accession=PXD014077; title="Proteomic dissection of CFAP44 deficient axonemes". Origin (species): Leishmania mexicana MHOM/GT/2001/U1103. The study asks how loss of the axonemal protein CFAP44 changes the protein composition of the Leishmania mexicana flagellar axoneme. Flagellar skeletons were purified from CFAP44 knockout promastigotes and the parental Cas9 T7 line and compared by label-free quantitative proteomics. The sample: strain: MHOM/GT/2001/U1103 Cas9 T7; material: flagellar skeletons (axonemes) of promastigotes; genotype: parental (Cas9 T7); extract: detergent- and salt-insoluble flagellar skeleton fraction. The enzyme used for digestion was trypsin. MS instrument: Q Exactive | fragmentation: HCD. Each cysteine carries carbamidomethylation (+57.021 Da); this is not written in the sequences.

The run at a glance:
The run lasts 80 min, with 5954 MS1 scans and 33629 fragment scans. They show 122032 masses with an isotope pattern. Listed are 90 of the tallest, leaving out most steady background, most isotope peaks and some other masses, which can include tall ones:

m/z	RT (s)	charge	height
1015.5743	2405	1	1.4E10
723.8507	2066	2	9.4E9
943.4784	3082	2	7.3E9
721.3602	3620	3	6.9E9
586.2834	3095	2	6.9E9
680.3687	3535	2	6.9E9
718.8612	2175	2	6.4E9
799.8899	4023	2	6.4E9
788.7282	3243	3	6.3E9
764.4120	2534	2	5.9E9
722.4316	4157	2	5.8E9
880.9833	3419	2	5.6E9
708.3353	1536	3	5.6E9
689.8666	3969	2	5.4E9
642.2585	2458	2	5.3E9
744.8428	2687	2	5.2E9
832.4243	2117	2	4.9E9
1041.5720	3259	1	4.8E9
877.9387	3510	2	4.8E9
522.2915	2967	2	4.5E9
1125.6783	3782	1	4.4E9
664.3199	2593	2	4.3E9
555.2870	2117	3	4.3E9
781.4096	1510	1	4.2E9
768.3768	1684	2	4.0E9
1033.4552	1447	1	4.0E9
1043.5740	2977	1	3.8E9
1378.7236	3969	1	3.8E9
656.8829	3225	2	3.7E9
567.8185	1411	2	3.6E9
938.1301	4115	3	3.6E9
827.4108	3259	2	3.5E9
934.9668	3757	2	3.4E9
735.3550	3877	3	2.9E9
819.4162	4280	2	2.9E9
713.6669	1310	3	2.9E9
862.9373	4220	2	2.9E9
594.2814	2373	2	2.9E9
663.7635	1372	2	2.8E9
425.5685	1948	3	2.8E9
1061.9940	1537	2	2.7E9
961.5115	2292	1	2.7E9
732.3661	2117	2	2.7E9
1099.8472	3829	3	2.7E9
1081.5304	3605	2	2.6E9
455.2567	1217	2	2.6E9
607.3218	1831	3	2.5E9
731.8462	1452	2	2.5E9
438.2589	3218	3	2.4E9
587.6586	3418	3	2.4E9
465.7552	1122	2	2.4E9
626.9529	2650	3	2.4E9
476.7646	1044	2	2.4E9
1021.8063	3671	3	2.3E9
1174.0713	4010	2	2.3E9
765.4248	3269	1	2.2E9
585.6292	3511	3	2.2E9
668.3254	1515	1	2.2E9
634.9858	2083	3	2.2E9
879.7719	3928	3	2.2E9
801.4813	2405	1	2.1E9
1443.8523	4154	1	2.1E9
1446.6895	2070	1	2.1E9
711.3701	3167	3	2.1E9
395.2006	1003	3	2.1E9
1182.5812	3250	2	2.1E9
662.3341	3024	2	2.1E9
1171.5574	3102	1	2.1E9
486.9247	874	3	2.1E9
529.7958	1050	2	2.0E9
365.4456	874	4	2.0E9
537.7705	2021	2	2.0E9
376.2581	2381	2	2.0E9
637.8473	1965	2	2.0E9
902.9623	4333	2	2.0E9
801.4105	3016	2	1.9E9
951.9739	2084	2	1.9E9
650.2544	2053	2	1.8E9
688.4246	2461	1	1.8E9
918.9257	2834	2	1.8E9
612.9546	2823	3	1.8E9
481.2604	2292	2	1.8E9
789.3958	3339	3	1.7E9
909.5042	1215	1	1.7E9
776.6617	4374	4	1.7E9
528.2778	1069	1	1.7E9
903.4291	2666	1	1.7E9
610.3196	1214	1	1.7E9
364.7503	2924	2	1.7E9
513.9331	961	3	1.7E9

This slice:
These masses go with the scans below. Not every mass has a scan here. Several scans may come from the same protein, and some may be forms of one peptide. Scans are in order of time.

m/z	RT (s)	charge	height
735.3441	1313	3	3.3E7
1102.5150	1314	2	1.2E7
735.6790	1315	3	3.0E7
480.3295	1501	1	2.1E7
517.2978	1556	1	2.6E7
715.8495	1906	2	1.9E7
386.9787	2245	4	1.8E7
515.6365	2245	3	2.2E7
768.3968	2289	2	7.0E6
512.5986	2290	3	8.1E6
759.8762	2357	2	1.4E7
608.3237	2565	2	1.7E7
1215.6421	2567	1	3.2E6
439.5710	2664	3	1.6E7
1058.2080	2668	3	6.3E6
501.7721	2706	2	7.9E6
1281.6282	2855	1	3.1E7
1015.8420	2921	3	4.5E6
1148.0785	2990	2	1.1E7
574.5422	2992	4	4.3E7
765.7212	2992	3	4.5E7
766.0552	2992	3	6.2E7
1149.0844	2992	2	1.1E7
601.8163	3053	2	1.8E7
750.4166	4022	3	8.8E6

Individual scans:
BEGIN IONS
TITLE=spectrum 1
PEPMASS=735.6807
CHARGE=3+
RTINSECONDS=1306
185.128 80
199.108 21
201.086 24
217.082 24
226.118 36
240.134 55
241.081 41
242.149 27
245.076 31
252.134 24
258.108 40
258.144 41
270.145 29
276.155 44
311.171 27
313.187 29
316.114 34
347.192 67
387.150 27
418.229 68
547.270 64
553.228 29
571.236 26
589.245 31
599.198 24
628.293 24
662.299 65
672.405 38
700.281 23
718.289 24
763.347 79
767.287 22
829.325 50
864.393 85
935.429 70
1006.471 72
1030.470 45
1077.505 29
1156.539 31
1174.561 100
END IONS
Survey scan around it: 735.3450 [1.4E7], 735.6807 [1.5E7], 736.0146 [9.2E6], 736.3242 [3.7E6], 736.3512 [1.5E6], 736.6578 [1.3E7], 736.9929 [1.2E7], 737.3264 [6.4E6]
Ranked matches:
1) ALQEEDDKTPAAATTDEAAEK as its M+1 isotope | confident
Peak assignments: 1174.561 = y12+; 864.393 = y8+; 185.128 = b2+; 763.347 = y7+; 1006.471 = y10+; 935.429 = y9+; 418.229 = y4+; 347.192 = y3+; 662.299 = y6+; 547.270 = y5+; 240.134 = internal-PAA; 1030.470 = b9+; 276.155 = y2+; 258.144 = y2-H2O+; 258.108 = internal-QE; 316.114 = internal-DEA; 1156.539 = y12-H2O+; 245.076 = internal-ED; 270.145 = internal-TPA; 313.187 = b3+; 1077.505 = y11+; 311.171 = internal-PAAA; 387.150 = internal-QEE; 242.149 = internal-LQ; 217.082 = internal-TD; 201.086 = internal-EA; 252.134 = internal-TPA-H2O; 199.108 = internal-TP

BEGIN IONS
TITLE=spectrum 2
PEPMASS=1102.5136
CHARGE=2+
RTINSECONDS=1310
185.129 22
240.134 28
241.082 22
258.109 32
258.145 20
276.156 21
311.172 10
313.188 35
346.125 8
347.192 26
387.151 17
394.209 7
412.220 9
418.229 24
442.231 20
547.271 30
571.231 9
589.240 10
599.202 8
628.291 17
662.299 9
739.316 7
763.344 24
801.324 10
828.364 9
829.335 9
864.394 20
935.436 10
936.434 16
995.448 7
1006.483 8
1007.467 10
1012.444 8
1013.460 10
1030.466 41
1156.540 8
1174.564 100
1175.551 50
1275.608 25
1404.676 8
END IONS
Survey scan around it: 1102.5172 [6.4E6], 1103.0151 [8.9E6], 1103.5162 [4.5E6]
Ranked matches:
1) ALQEEDDKTPAAATTDEAAEK | confident
Peak assignments: 1174.564 = y12+; 1030.466 = b9+; 313.188 = b3+; 258.109 = internal-QE; 547.271 = y5+; 240.134 = internal-PAA; 347.192 = y3+; 1275.608 = y13+; 418.229 = y4+; 763.344 = y7+; 185.129 = b2+; 276.156 = y2+; 258.145 = y2-H2O+; 442.231 = b4+; 864.394 = y8+; 387.151 = internal-QEE; 311.172 = internal-PAAA; 801.324 = b7+; 935.436 = y9+; 662.299 = y6+; 412.220 = internal-PAAAT; 346.125 = internal-TDE; 1156.540 = y12-H2O+

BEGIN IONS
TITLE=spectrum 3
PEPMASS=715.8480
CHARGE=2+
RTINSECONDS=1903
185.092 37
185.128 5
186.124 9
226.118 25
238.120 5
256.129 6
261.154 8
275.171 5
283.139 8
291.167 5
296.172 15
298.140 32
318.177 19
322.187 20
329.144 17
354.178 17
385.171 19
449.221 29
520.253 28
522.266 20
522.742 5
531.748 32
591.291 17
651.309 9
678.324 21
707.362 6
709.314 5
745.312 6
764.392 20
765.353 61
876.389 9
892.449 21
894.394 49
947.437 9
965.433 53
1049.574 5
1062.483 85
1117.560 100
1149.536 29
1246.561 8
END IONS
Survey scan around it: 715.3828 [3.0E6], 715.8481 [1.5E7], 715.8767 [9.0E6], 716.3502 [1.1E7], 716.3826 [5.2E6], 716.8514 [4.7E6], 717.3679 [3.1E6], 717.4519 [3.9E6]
Ranked matches:
1) ALPSPAESSAAMGNK | confident
Peak assignments: 1062.483 = y11+; 765.353 = y8+; 965.433 = y10+; 894.394 = y9+; 185.092 = internal-PS; 298.140 = internal-PAE; 531.748 = y11++; 449.221 = y4+; 520.253 = y5+; 678.324 = y7+; 385.171 = internal-SPAE; 318.177 = y3+; 591.291 = y6+; 876.389 = y9-H2O+; 947.437 = y10-H2O+; 261.154 = y2+; 1246.561 = y13+; 256.129 = internal-SPA; 238.120 = internal-SPA-H2O; 522.742 = y11-H2O++; 185.128 = b2+
Looks chimeric with: QGKPQQLEAEFR/2 at m/z 715.87, with 322.187 = y2+; 522.266 = y4+; 651.309 = y5+; 764.392 = y6+; 892.449 = y7+; 1117.560 = y9+

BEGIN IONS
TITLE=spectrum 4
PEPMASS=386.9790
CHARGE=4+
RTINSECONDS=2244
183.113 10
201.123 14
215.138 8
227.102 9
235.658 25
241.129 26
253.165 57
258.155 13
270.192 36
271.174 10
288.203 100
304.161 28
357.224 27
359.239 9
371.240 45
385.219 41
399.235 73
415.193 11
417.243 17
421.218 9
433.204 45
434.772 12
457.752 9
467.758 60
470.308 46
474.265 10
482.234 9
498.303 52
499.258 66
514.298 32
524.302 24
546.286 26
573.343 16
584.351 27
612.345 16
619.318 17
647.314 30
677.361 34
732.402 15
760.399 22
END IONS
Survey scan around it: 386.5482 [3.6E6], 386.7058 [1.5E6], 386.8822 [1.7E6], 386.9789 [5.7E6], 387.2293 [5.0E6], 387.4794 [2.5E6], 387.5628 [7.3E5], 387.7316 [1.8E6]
Ranked matches:
1) LREVLTRYPELR | confident
Peak assignments: 288.203 = y2+; 399.235 = b3+; 467.758 = y7++; 253.165 = b2-NH3+; 498.303 = b4+; 470.308 = a4+; 371.240 = a3+; 385.219 = internal-REV; 270.192 = b2+; 677.361 = y5+; 514.298 = y4+; 524.302 = y8++; 417.243 = y3+; 258.155 = internal-TR; 434.772 = b7++; 271.174 = y2-NH3+; 227.102 = internal-PE; 421.218 = internal-TRY; 215.138 = internal-LT

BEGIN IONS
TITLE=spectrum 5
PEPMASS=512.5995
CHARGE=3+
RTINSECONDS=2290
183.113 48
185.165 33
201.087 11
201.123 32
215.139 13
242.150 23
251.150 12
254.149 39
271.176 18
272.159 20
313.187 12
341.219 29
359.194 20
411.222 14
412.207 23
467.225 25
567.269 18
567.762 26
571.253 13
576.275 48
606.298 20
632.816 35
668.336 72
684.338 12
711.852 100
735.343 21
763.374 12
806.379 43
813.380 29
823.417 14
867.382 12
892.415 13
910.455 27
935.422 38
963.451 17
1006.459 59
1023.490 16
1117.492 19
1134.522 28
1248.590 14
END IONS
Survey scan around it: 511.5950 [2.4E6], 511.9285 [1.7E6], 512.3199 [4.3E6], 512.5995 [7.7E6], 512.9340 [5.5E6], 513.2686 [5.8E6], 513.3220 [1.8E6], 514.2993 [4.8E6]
Ranked matches:
1) LSALQAEAERYER | confident
Peak assignments: 711.852 = y12++; 668.336 = y11++; 1006.459 = y8-NH3+; 576.275 = y9++; 183.113 = b2-H2O+; 806.379 = y6-NH3+; 254.149 = b3-H2O+; 935.422 = y7-NH3+; 632.816 = y10++; 201.123 = b2+; 1134.522 = y9-NH3+; 567.762 = y9-NH3++; 467.225 = y3+; 412.207 = y6++; 242.150 = internal-LQ; 735.343 = y5-NH3+; 606.298 = y4-NH3+; 272.159 = b3+; 567.269 = y9-H2O++; 1023.490 = y8+; 313.187 = internal-ALQ; 201.087 = internal-AE
Looks chimeric with: VIELCTYK/2 at m/z 513.27, with 411.222 = y3+; 571.253 = y4+; 684.338 = y5+; 813.380 = y6+

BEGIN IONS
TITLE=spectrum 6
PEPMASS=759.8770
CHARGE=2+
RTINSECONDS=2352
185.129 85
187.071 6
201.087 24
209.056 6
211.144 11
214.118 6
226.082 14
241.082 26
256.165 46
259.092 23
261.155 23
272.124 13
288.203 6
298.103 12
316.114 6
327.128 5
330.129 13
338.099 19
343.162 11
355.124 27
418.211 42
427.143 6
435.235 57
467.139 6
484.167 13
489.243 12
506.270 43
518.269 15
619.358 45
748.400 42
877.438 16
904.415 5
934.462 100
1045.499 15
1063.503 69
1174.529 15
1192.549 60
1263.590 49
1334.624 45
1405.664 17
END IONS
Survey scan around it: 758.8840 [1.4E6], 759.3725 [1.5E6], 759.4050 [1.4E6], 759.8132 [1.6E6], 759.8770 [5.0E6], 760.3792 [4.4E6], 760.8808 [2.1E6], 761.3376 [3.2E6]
Ranked matches:
1) IAAAEEGEELAPYR | confident
Peak assignments: 934.462 = y8+; 185.129 = b2+; 1063.503 = y9+; 1192.549 = y10+; 435.235 = y3+; 1263.590 = y11+; 256.165 = b3+; 619.358 = y5+; 1334.624 = y12+; 506.270 = y4+; 748.400 = y6+; 418.211 = y3-NH3+; 241.082 = internal-EE-H2O; 201.087 = internal-AE; 259.092 = internal-EE; 1405.664 = y13+; 877.438 = y7+; 1045.499 = y9-H2O+; 1174.529 = y10-H2O+; 330.129 = internal-AEE; 272.124 = internal-AAE; 298.103 = internal-EEG-H2O; 489.243 = y4-NH3+; 343.162 = internal-AAAE; 214.118 = internal-AAA; 187.071 = internal-EG; 316.114 = internal-EEG

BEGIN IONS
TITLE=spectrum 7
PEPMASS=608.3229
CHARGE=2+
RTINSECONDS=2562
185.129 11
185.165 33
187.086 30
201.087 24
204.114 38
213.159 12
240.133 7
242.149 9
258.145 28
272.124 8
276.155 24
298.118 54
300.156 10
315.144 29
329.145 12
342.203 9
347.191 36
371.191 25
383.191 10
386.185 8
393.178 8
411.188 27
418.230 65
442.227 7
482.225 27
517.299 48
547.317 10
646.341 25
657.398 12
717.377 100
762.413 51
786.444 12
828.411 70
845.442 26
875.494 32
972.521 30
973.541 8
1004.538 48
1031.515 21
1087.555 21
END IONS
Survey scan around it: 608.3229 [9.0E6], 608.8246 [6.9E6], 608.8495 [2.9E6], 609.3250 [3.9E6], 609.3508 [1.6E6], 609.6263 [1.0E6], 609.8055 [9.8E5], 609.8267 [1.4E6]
Ranked matches:
1) AIWQAEVAAEK | confident
Peak assignments: 717.377 = y7+; 828.411 = y8-NH3+; 418.230 = y4+; 517.299 = y5+; 347.191 = y3+; 315.144 = internal-WQ; 258.145 = y2-H2O+; 845.442 = y8+; 646.341 = y6+; 371.191 = internal-AEVA; 201.087 = internal-AE; 276.155 = y2+; 1031.515 = y9+; 329.145 = internal-QAE; 185.129 = b2+; 300.156 = internal-AEV; 242.149 = internal-VAA; 272.124 = internal-AAE; 386.185 = internal-WQA
Looks chimeric with: LVELSQSLATR/2 at m/z 608.85, with 213.159 = b2+; 342.203 = b3+; 547.317 = y5+; 762.413 = y7+; 875.494 = y8+; 1004.538 = y9+

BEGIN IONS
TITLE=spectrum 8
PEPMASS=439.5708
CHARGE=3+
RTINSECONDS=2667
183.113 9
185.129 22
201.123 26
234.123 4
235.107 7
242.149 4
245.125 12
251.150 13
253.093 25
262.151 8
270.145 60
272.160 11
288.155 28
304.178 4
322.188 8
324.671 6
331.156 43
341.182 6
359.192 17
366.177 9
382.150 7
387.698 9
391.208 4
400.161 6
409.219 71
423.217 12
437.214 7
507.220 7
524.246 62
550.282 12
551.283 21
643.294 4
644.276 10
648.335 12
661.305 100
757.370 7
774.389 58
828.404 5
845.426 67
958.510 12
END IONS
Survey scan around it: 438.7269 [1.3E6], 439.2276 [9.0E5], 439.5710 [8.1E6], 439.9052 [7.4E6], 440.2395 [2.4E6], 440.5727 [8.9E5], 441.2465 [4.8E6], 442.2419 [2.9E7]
Ranked matches:
1) AISSLALHDFSR | confident
Peak assignments: 661.305 = y5+; 409.219 = y3+; 845.426 = y7+; 524.246 = y4+; 270.145 = internal-ISS-H2O; 774.389 = y6+; 331.156 = y5++; 288.155 = internal-ISS; 201.123 = internal-IS; 253.093 = internal-HD; 185.129 = b2+; 359.192 = b4+; 251.150 = internal-LH; 958.510 = y8+; 423.217 = y7++; 245.125 = y2-NH3+; 272.160 = b3+; 644.276 = y5-NH3+; 183.113 = internal-IS-H2O; 366.177 = internal-LHD; 387.698 = y6++; 322.188 = internal-ALH; 262.151 = y2+; 437.214 = internal-ALHD; 507.220 = y4-NH3+; 235.107 = internal-FS; 757.370 = y6-NH3+; 341.182 = b4-H2O+; 400.161 = internal-HDF; 828.404 = y7-NH3+; 643.294 = y5-H2O+; 391.208 = y3-H2O+

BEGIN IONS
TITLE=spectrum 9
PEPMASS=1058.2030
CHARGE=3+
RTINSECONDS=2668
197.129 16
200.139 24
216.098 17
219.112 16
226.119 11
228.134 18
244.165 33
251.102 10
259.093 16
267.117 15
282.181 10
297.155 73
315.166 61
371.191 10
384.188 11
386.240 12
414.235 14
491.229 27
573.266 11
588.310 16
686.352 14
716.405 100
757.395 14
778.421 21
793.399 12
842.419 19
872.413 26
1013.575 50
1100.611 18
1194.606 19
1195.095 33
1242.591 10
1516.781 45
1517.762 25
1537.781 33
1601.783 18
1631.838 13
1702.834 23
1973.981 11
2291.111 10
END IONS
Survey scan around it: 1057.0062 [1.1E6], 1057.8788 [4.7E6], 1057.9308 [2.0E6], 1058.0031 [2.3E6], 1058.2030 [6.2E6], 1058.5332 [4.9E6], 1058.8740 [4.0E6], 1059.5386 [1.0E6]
Ranked matches:
1) VSQVPVSSPPGYSAIADGNSSASPSIPQTSRK as its M+1 isotope | probable
Peak assignments: 716.405 = y6+; 297.155 = b3-H2O+; 315.166 = b3+; 1013.575 = y9+; 1516.781 = y15+; 200.139 = internal-QV-CO; 1702.834 = y17+; 1194.606 = y24++; 228.134 = internal-QV; 1100.611 = y10+; 216.098 = internal-SQ; 197.129 = internal-VP; 414.235 = b4+; 386.240 = a4+; 1973.981 = y20+; 226.119 = internal-PQ; 573.266 = internal-PPGYSA; 2291.111 = y23+; 251.102 = internal-YS; 371.191 = internal-PVSS

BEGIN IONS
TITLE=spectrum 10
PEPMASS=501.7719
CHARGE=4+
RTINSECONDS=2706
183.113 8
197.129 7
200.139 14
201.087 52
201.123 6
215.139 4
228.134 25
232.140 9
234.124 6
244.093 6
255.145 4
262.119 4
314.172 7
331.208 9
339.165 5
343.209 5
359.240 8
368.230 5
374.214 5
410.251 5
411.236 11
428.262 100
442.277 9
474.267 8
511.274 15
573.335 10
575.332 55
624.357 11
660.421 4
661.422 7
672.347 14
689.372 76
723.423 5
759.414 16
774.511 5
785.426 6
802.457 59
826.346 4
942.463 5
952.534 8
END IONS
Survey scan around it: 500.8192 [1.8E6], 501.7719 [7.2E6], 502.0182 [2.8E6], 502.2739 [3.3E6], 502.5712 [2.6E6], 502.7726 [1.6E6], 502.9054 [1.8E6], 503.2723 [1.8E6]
Ranked matches:
1) LSCVEHNVLSAAVLHAQR | probable
Peak assignments: 511.274 = y4+; 624.357 = y5+; 952.534 = y9+; 183.113 = b2-H2O+; 201.123 = b2+; 374.214 = y3+; 723.423 = y6+

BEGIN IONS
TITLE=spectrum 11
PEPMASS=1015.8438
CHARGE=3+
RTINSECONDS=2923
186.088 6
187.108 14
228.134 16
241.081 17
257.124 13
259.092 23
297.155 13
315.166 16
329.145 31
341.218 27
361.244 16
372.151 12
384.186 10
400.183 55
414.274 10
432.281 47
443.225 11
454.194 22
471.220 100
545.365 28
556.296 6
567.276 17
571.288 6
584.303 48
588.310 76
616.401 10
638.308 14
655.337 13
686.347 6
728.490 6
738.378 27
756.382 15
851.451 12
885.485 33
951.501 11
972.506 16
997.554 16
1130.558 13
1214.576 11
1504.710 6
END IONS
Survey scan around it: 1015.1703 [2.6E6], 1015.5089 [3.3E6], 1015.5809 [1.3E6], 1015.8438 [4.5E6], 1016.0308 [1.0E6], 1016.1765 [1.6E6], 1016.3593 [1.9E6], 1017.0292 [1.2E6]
Ranked matches:
1) VSQVPVSSPPGYSAIADGNSSASPSIPQTSR as its M+2 isotope | possible
Peak assignments: 588.310 = y5+; 885.485 = y8+; 315.166 = b3+; 972.506 = y9+; 187.108 = b2+; 297.155 = b3-H2O+; 571.288 = y5-NH3+

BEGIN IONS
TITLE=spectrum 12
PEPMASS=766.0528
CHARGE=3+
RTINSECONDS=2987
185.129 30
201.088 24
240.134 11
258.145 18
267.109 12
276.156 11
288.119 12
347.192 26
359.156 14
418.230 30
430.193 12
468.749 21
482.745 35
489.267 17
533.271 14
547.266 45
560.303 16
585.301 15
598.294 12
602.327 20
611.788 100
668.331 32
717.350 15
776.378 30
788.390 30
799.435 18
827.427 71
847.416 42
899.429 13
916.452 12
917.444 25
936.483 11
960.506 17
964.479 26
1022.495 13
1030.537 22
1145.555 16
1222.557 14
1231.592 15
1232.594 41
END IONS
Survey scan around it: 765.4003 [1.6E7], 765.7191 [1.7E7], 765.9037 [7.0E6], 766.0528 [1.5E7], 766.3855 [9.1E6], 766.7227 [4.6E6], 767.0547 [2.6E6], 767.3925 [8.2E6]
Ranked matches:
1) AELDRLEHEELLASEAAAAEK as its M+1 isotope | confident
Peak assignments: 611.788 = b10++; 827.427 = b7+; 547.266 = b9++; 847.416 = y9+; 482.745 = b8++; 668.331 = b11++; 185.129 = internal-LA; 418.230 = y4+; 776.378 = y8+; 964.479 = b8+; 347.192 = y3+; 201.088 = b2+; 799.435 = a7+; 258.145 = y2-H2O+; 960.506 = y10+; 489.267 = y5+; 560.303 = y6+; 585.301 = b5+; 1222.557 = b10+; 359.156 = internal-ASEA; 288.119 = internal-ASE; 267.109 = internal-EH; 276.156 = y2+

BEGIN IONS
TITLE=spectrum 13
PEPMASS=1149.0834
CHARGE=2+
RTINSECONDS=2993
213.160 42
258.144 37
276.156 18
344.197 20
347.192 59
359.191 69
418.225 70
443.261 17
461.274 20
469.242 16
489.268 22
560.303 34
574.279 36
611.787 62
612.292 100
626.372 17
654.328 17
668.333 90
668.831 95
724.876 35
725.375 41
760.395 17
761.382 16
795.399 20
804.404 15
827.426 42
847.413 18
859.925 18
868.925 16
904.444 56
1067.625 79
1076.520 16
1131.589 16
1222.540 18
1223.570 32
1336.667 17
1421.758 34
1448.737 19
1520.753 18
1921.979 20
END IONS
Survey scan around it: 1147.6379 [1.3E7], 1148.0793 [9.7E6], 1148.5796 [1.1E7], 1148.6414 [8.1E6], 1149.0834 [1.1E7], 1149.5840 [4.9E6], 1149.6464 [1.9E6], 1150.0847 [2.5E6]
Ranked matches:
1) AELDRLEHEELLASEAAAAEK as its M+2 isotope | confident
Peak assignments: 612.292 = b10++ iso1; 668.831 = b11++ iso1; 668.333 = b11++; 418.225 = y4+; 611.787 = b10++; 347.192 = y3+; 827.426 = b7+; 725.375 = b12++ iso1; 258.144 = y2-H2O+; 724.876 = b12++; 560.303 = y6+; 489.268 = y5+; 795.399 = b14-NH3++; 1448.737 = b12+; 276.156 = y2+; 847.413 = y9+; 859.925 = b15-NH3++; 760.395 = b13++

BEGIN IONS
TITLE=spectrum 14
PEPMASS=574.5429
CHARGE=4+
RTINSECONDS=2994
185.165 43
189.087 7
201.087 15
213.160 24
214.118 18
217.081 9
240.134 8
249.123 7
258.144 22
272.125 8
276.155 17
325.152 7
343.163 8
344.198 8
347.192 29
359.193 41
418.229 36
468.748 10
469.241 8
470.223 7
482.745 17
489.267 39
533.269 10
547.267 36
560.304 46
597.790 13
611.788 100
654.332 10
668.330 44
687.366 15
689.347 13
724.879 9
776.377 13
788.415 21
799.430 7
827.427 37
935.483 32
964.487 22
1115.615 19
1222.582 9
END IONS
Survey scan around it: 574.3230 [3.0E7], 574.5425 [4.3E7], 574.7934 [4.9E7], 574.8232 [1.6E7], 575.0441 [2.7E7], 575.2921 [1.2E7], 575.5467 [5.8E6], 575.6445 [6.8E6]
Ranked matches:
1) AELDRLEHEELLASEAAAAEK | confident
Peak assignments: 611.788 = b10++; 560.304 = y6+; 668.330 = b11++; 489.267 = y5+; 827.427 = b7+; 418.229 = y4+; 547.267 = b9++; 347.192 = y3+; 258.144 = y2-H2O+; 964.487 = b8+; 214.118 = internal-AAA; 276.155 = y2+; 482.745 = b8++; 201.087 = b2+; 689.347 = y7+; 776.377 = y8+; 217.081 = internal-SE; 724.879 = b12++; 272.125 = internal-EAA; 343.163 = internal-EAAA; 189.087 = internal-SE-CO; 799.430 = a7+
Looks chimeric with: VLFTLSQPDK/2 at m/z 574.32, with 213.160 = b2+; 359.193 = y3+; 687.366 = y6+; 788.415 = y7+; 935.483 = y8+

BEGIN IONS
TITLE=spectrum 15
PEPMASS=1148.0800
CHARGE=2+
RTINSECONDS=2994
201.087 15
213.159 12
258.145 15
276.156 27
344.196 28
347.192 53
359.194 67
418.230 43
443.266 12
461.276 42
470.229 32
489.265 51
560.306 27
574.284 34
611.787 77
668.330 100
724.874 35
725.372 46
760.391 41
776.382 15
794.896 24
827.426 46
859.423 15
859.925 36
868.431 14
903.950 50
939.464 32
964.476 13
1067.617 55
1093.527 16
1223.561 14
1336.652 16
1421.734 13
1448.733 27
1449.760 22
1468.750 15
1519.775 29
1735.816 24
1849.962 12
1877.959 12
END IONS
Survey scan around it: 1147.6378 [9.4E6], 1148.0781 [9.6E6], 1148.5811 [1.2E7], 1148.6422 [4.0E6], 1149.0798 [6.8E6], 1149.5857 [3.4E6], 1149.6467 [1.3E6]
The same neutral mass as scan 14, in a different charge state and at about the same time. Shared peaks include that scan's b11++, b12++, y2+, y3+, y4+, y5+, y6+ and y8+.
Ranked matches:
1) AELDRLEHEELLASEAAAAEK | confident
Peak assignments: 668.330 = b11++; 611.787 = b10++; 347.192 = y3+; 489.265 = y5+; 903.950 = b16++; 725.372 = b12++ iso1; 827.426 = b7+; 418.230 = y4+; 760.391 = b13++; 859.925 = b15-NH3++; 724.874 = b12++; 939.464 = b17++; 1519.775 = b13+; 1448.733 = b12+; 560.306 = y6+; 276.156 = y2+; 794.896 = b14-H2O++; 1093.527 = b9+; 201.087 = b2+; 776.382 = y8+; 1468.750 = y14+; 859.423 = b15-H2O++; 258.145 = y2-H2O+; 868.431 = b15++; 964.476 = b8+

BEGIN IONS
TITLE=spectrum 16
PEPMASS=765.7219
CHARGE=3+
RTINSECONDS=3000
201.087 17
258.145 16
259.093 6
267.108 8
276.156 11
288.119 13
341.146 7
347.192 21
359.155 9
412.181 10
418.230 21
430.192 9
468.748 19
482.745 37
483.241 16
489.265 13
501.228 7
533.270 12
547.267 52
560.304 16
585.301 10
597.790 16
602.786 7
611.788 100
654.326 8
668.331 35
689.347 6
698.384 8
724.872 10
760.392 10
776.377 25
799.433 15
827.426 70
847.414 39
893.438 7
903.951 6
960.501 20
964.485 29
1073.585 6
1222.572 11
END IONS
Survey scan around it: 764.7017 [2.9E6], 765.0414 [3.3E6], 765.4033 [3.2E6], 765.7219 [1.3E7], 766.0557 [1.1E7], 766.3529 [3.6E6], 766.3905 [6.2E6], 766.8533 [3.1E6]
Same neutral mass as scan 14, at another charge and at about the same time. The peaks in common include that scan's b12++, y2+, y3+, y4+, y5+, y6+, y7+ and y8+.
Ranked matches:
1) AELDRLEHEELLASEAAAAEK | confident
Peak assignments: 611.788 = b10++; 827.426 = b7+; 547.267 = b9++; 847.414 = y9+; 482.745 = b8++; 668.331 = b11++; 964.485 = b8+; 776.377 = y8+; 418.230 = y4+; 347.192 = y3+; 960.501 = y10+; 201.087 = b2+; 560.304 = y6+; 258.145 = y2-H2O+; 799.433 = a7+; 288.119 = internal-ASE; 489.265 = y5+; 1222.572 = b10+; 276.156 = y2+; 585.301 = b5+; 724.872 = b12++; 760.392 = b13++; 359.155 = internal-ASEA; 698.384 = b6+; 267.108 = internal-EH; 602.786 = b10-H2O++; 1073.585 = y11+; 689.347 = y7+; 903.951 = b16++; 259.093 = internal-EE

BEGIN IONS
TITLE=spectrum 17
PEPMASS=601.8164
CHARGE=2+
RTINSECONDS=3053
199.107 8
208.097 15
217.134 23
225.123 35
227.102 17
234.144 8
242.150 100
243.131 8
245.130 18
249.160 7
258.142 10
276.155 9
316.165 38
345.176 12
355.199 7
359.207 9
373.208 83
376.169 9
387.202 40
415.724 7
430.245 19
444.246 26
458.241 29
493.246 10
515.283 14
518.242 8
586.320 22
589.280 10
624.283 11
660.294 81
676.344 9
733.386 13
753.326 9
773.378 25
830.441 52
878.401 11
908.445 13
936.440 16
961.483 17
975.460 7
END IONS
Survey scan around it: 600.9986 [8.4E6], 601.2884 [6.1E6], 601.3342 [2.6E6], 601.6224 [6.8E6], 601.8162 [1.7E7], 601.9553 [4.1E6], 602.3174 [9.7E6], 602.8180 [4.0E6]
Ranked matches:
1) LQMPFAAAPEK | confident
Peak assignments: 242.150 = b2+; 373.208 = y3+; 830.441 = y8+; 387.202 = internal-PFAA; 316.165 = internal-PFA; 225.123 = b2-NH3+; 458.241 = internal-PFAAA; 444.246 = y4+; 217.134 = internal-PF-CO; 586.320 = y6+; 245.130 = internal-PF; 227.102 = internal-PE; 961.483 = y9+; 515.283 = y5+; 733.386 = y7+; 258.142 = y5++; 276.155 = y2+; 376.169 = internal-MPF; 199.107 = internal-PE-CO; 415.724 = y8++; 355.199 = y3-H2O+
Looks chimeric with: TREGTDLYLEMMQSK/3 at m/z 601.29, with 234.144 = y2+; 493.246 = y4+; 624.283 = y5+; 660.294 = b6+; 753.326 = y6+; 773.378 = b7+; 936.440 = b8+

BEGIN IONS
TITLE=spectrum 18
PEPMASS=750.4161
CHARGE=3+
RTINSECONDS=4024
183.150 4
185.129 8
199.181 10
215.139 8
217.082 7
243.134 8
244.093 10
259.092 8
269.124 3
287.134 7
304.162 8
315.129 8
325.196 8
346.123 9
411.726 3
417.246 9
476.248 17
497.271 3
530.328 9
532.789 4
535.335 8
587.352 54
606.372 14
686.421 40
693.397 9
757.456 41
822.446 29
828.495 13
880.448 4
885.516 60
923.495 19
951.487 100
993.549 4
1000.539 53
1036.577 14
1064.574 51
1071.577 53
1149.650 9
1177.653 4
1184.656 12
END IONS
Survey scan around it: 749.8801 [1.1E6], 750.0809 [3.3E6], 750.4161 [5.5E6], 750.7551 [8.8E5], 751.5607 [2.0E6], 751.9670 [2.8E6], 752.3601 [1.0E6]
Ranked matches:
1) APRPLASEELLADGAAVGLLER as its M+1 isotope | confident
Peak assignments: 951.487 = b9+; 885.516 = y9+; 587.352 = y5+; 1000.539 = y10+; 1071.577 = y11+; 1064.574 = b10+; 757.456 = y7+; 686.421 = y6+; 822.446 = b8+; 923.495 = a9+; 476.248 = b9++; 1036.577 = a10+; 606.372 = b6+; 828.495 = y8+; 1184.656 = y12+; 244.093 = internal-ADG; 693.397 = b7+; 417.246 = y3+; 346.123 = internal-SEE; 530.328 = y4+; 185.129 = internal-LA; 215.139 = internal-EL-CO; 535.335 = b5+; 304.162 = y2+; 243.134 = internal-EL; 259.092 = internal-EE; 325.196 = b3+; 315.129 = internal-ADGA; 287.134 = y2-NH3+; 217.082 = internal-SE; 532.789 = b10++; 1177.653 = b11+; 411.726 = b8++

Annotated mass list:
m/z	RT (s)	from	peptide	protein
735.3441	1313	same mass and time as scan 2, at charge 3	ALQEEDDKTPAAATTDEAAEK	Uncharacterized protein (E9B398)
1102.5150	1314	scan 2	ALQEEDDKTPAAATTDEAAEK	Uncharacterized protein (E9B398)
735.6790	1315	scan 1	ALQEEDDKTPAAATTDEAAEK as its M+1 isotope	Uncharacterized protein (E9B398)
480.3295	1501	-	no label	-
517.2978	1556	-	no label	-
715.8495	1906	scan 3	ALPSPAESSAAMGNK	Uncharacterized protein (E9B398)
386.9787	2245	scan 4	LREVLTRYPELR	Uncharacterized protein (E9B398)
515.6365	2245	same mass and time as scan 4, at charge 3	LREVLTRYPELR	Uncharacterized protein (E9B398)
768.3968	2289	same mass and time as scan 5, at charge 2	LSALQAEAERYER	Uncharacterized protein (E9B398)
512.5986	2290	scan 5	LSALQAEAERYER	Uncharacterized protein (E9B398)
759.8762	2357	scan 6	IAAAEEGEELAPYR	Uncharacterized protein (E9B398)
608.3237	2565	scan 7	AIWQAEVAAEK	Uncharacterized protein (E9B398)
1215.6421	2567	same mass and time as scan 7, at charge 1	AIWQAEVAAEK	Uncharacterized protein (E9B398)
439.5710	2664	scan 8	AISSLALHDFSR	Uncharacterized protein (E9B398)
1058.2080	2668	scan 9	VSQVPVSSPPGYSAIADGNSSASPSIPQTSRK as its M+1 isotope	Uncharacterized protein (E9B398)
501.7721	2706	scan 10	LSCVEHNVLSAAVLHAQR	Uncharacterized protein (E9B398)
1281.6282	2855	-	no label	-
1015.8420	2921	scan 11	VSQVPVSSPPGYSAIADGNSSASPSIPQTSR as its M+2 isotope (uncertain)	Uncharacterized protein (E9B398), if the peptide is right
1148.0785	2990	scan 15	AELDRLEHEELLASEAAAAEK	Uncharacterized protein (E9B398)
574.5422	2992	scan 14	AELDRLEHEELLASEAAAAEK	Uncharacterized protein (E9B398)
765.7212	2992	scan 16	AELDRLEHEELLASEAAAAEK	Uncharacterized protein (E9B398)
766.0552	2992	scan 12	AELDRLEHEELLASEAAAAEK as its M+1 isotope	Uncharacterized protein (E9B398)
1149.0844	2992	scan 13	AELDRLEHEELLASEAAAAEK as its M+2 isotope	Uncharacterized protein (E9B398)
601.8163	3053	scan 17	LQMPFAAAPEK	Uncharacterized protein (E9B398)
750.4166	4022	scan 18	APRPLASEELLADGAAVGLLER as its M+1 isotope	Uncharacterized protein (E9B398)

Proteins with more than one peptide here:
- Scans 1, 2, 3, 4, 5, 6, 7, 8, 9, 10, 12, 13, 14, 15, 16, 17 and 18: 12 peptides of Uncharacterized protein (LMXM_31_3150, E9B398). These scans cover residues 1011-1023, 1095-1106, 1172-1192, 1205-1225, 1357-1367, 1388-1401, 1407-1432, 1491-1502, 1505-1536, 1892-1913 and 1961-1978 of its 2377 residues. Scan 11 may belong here too.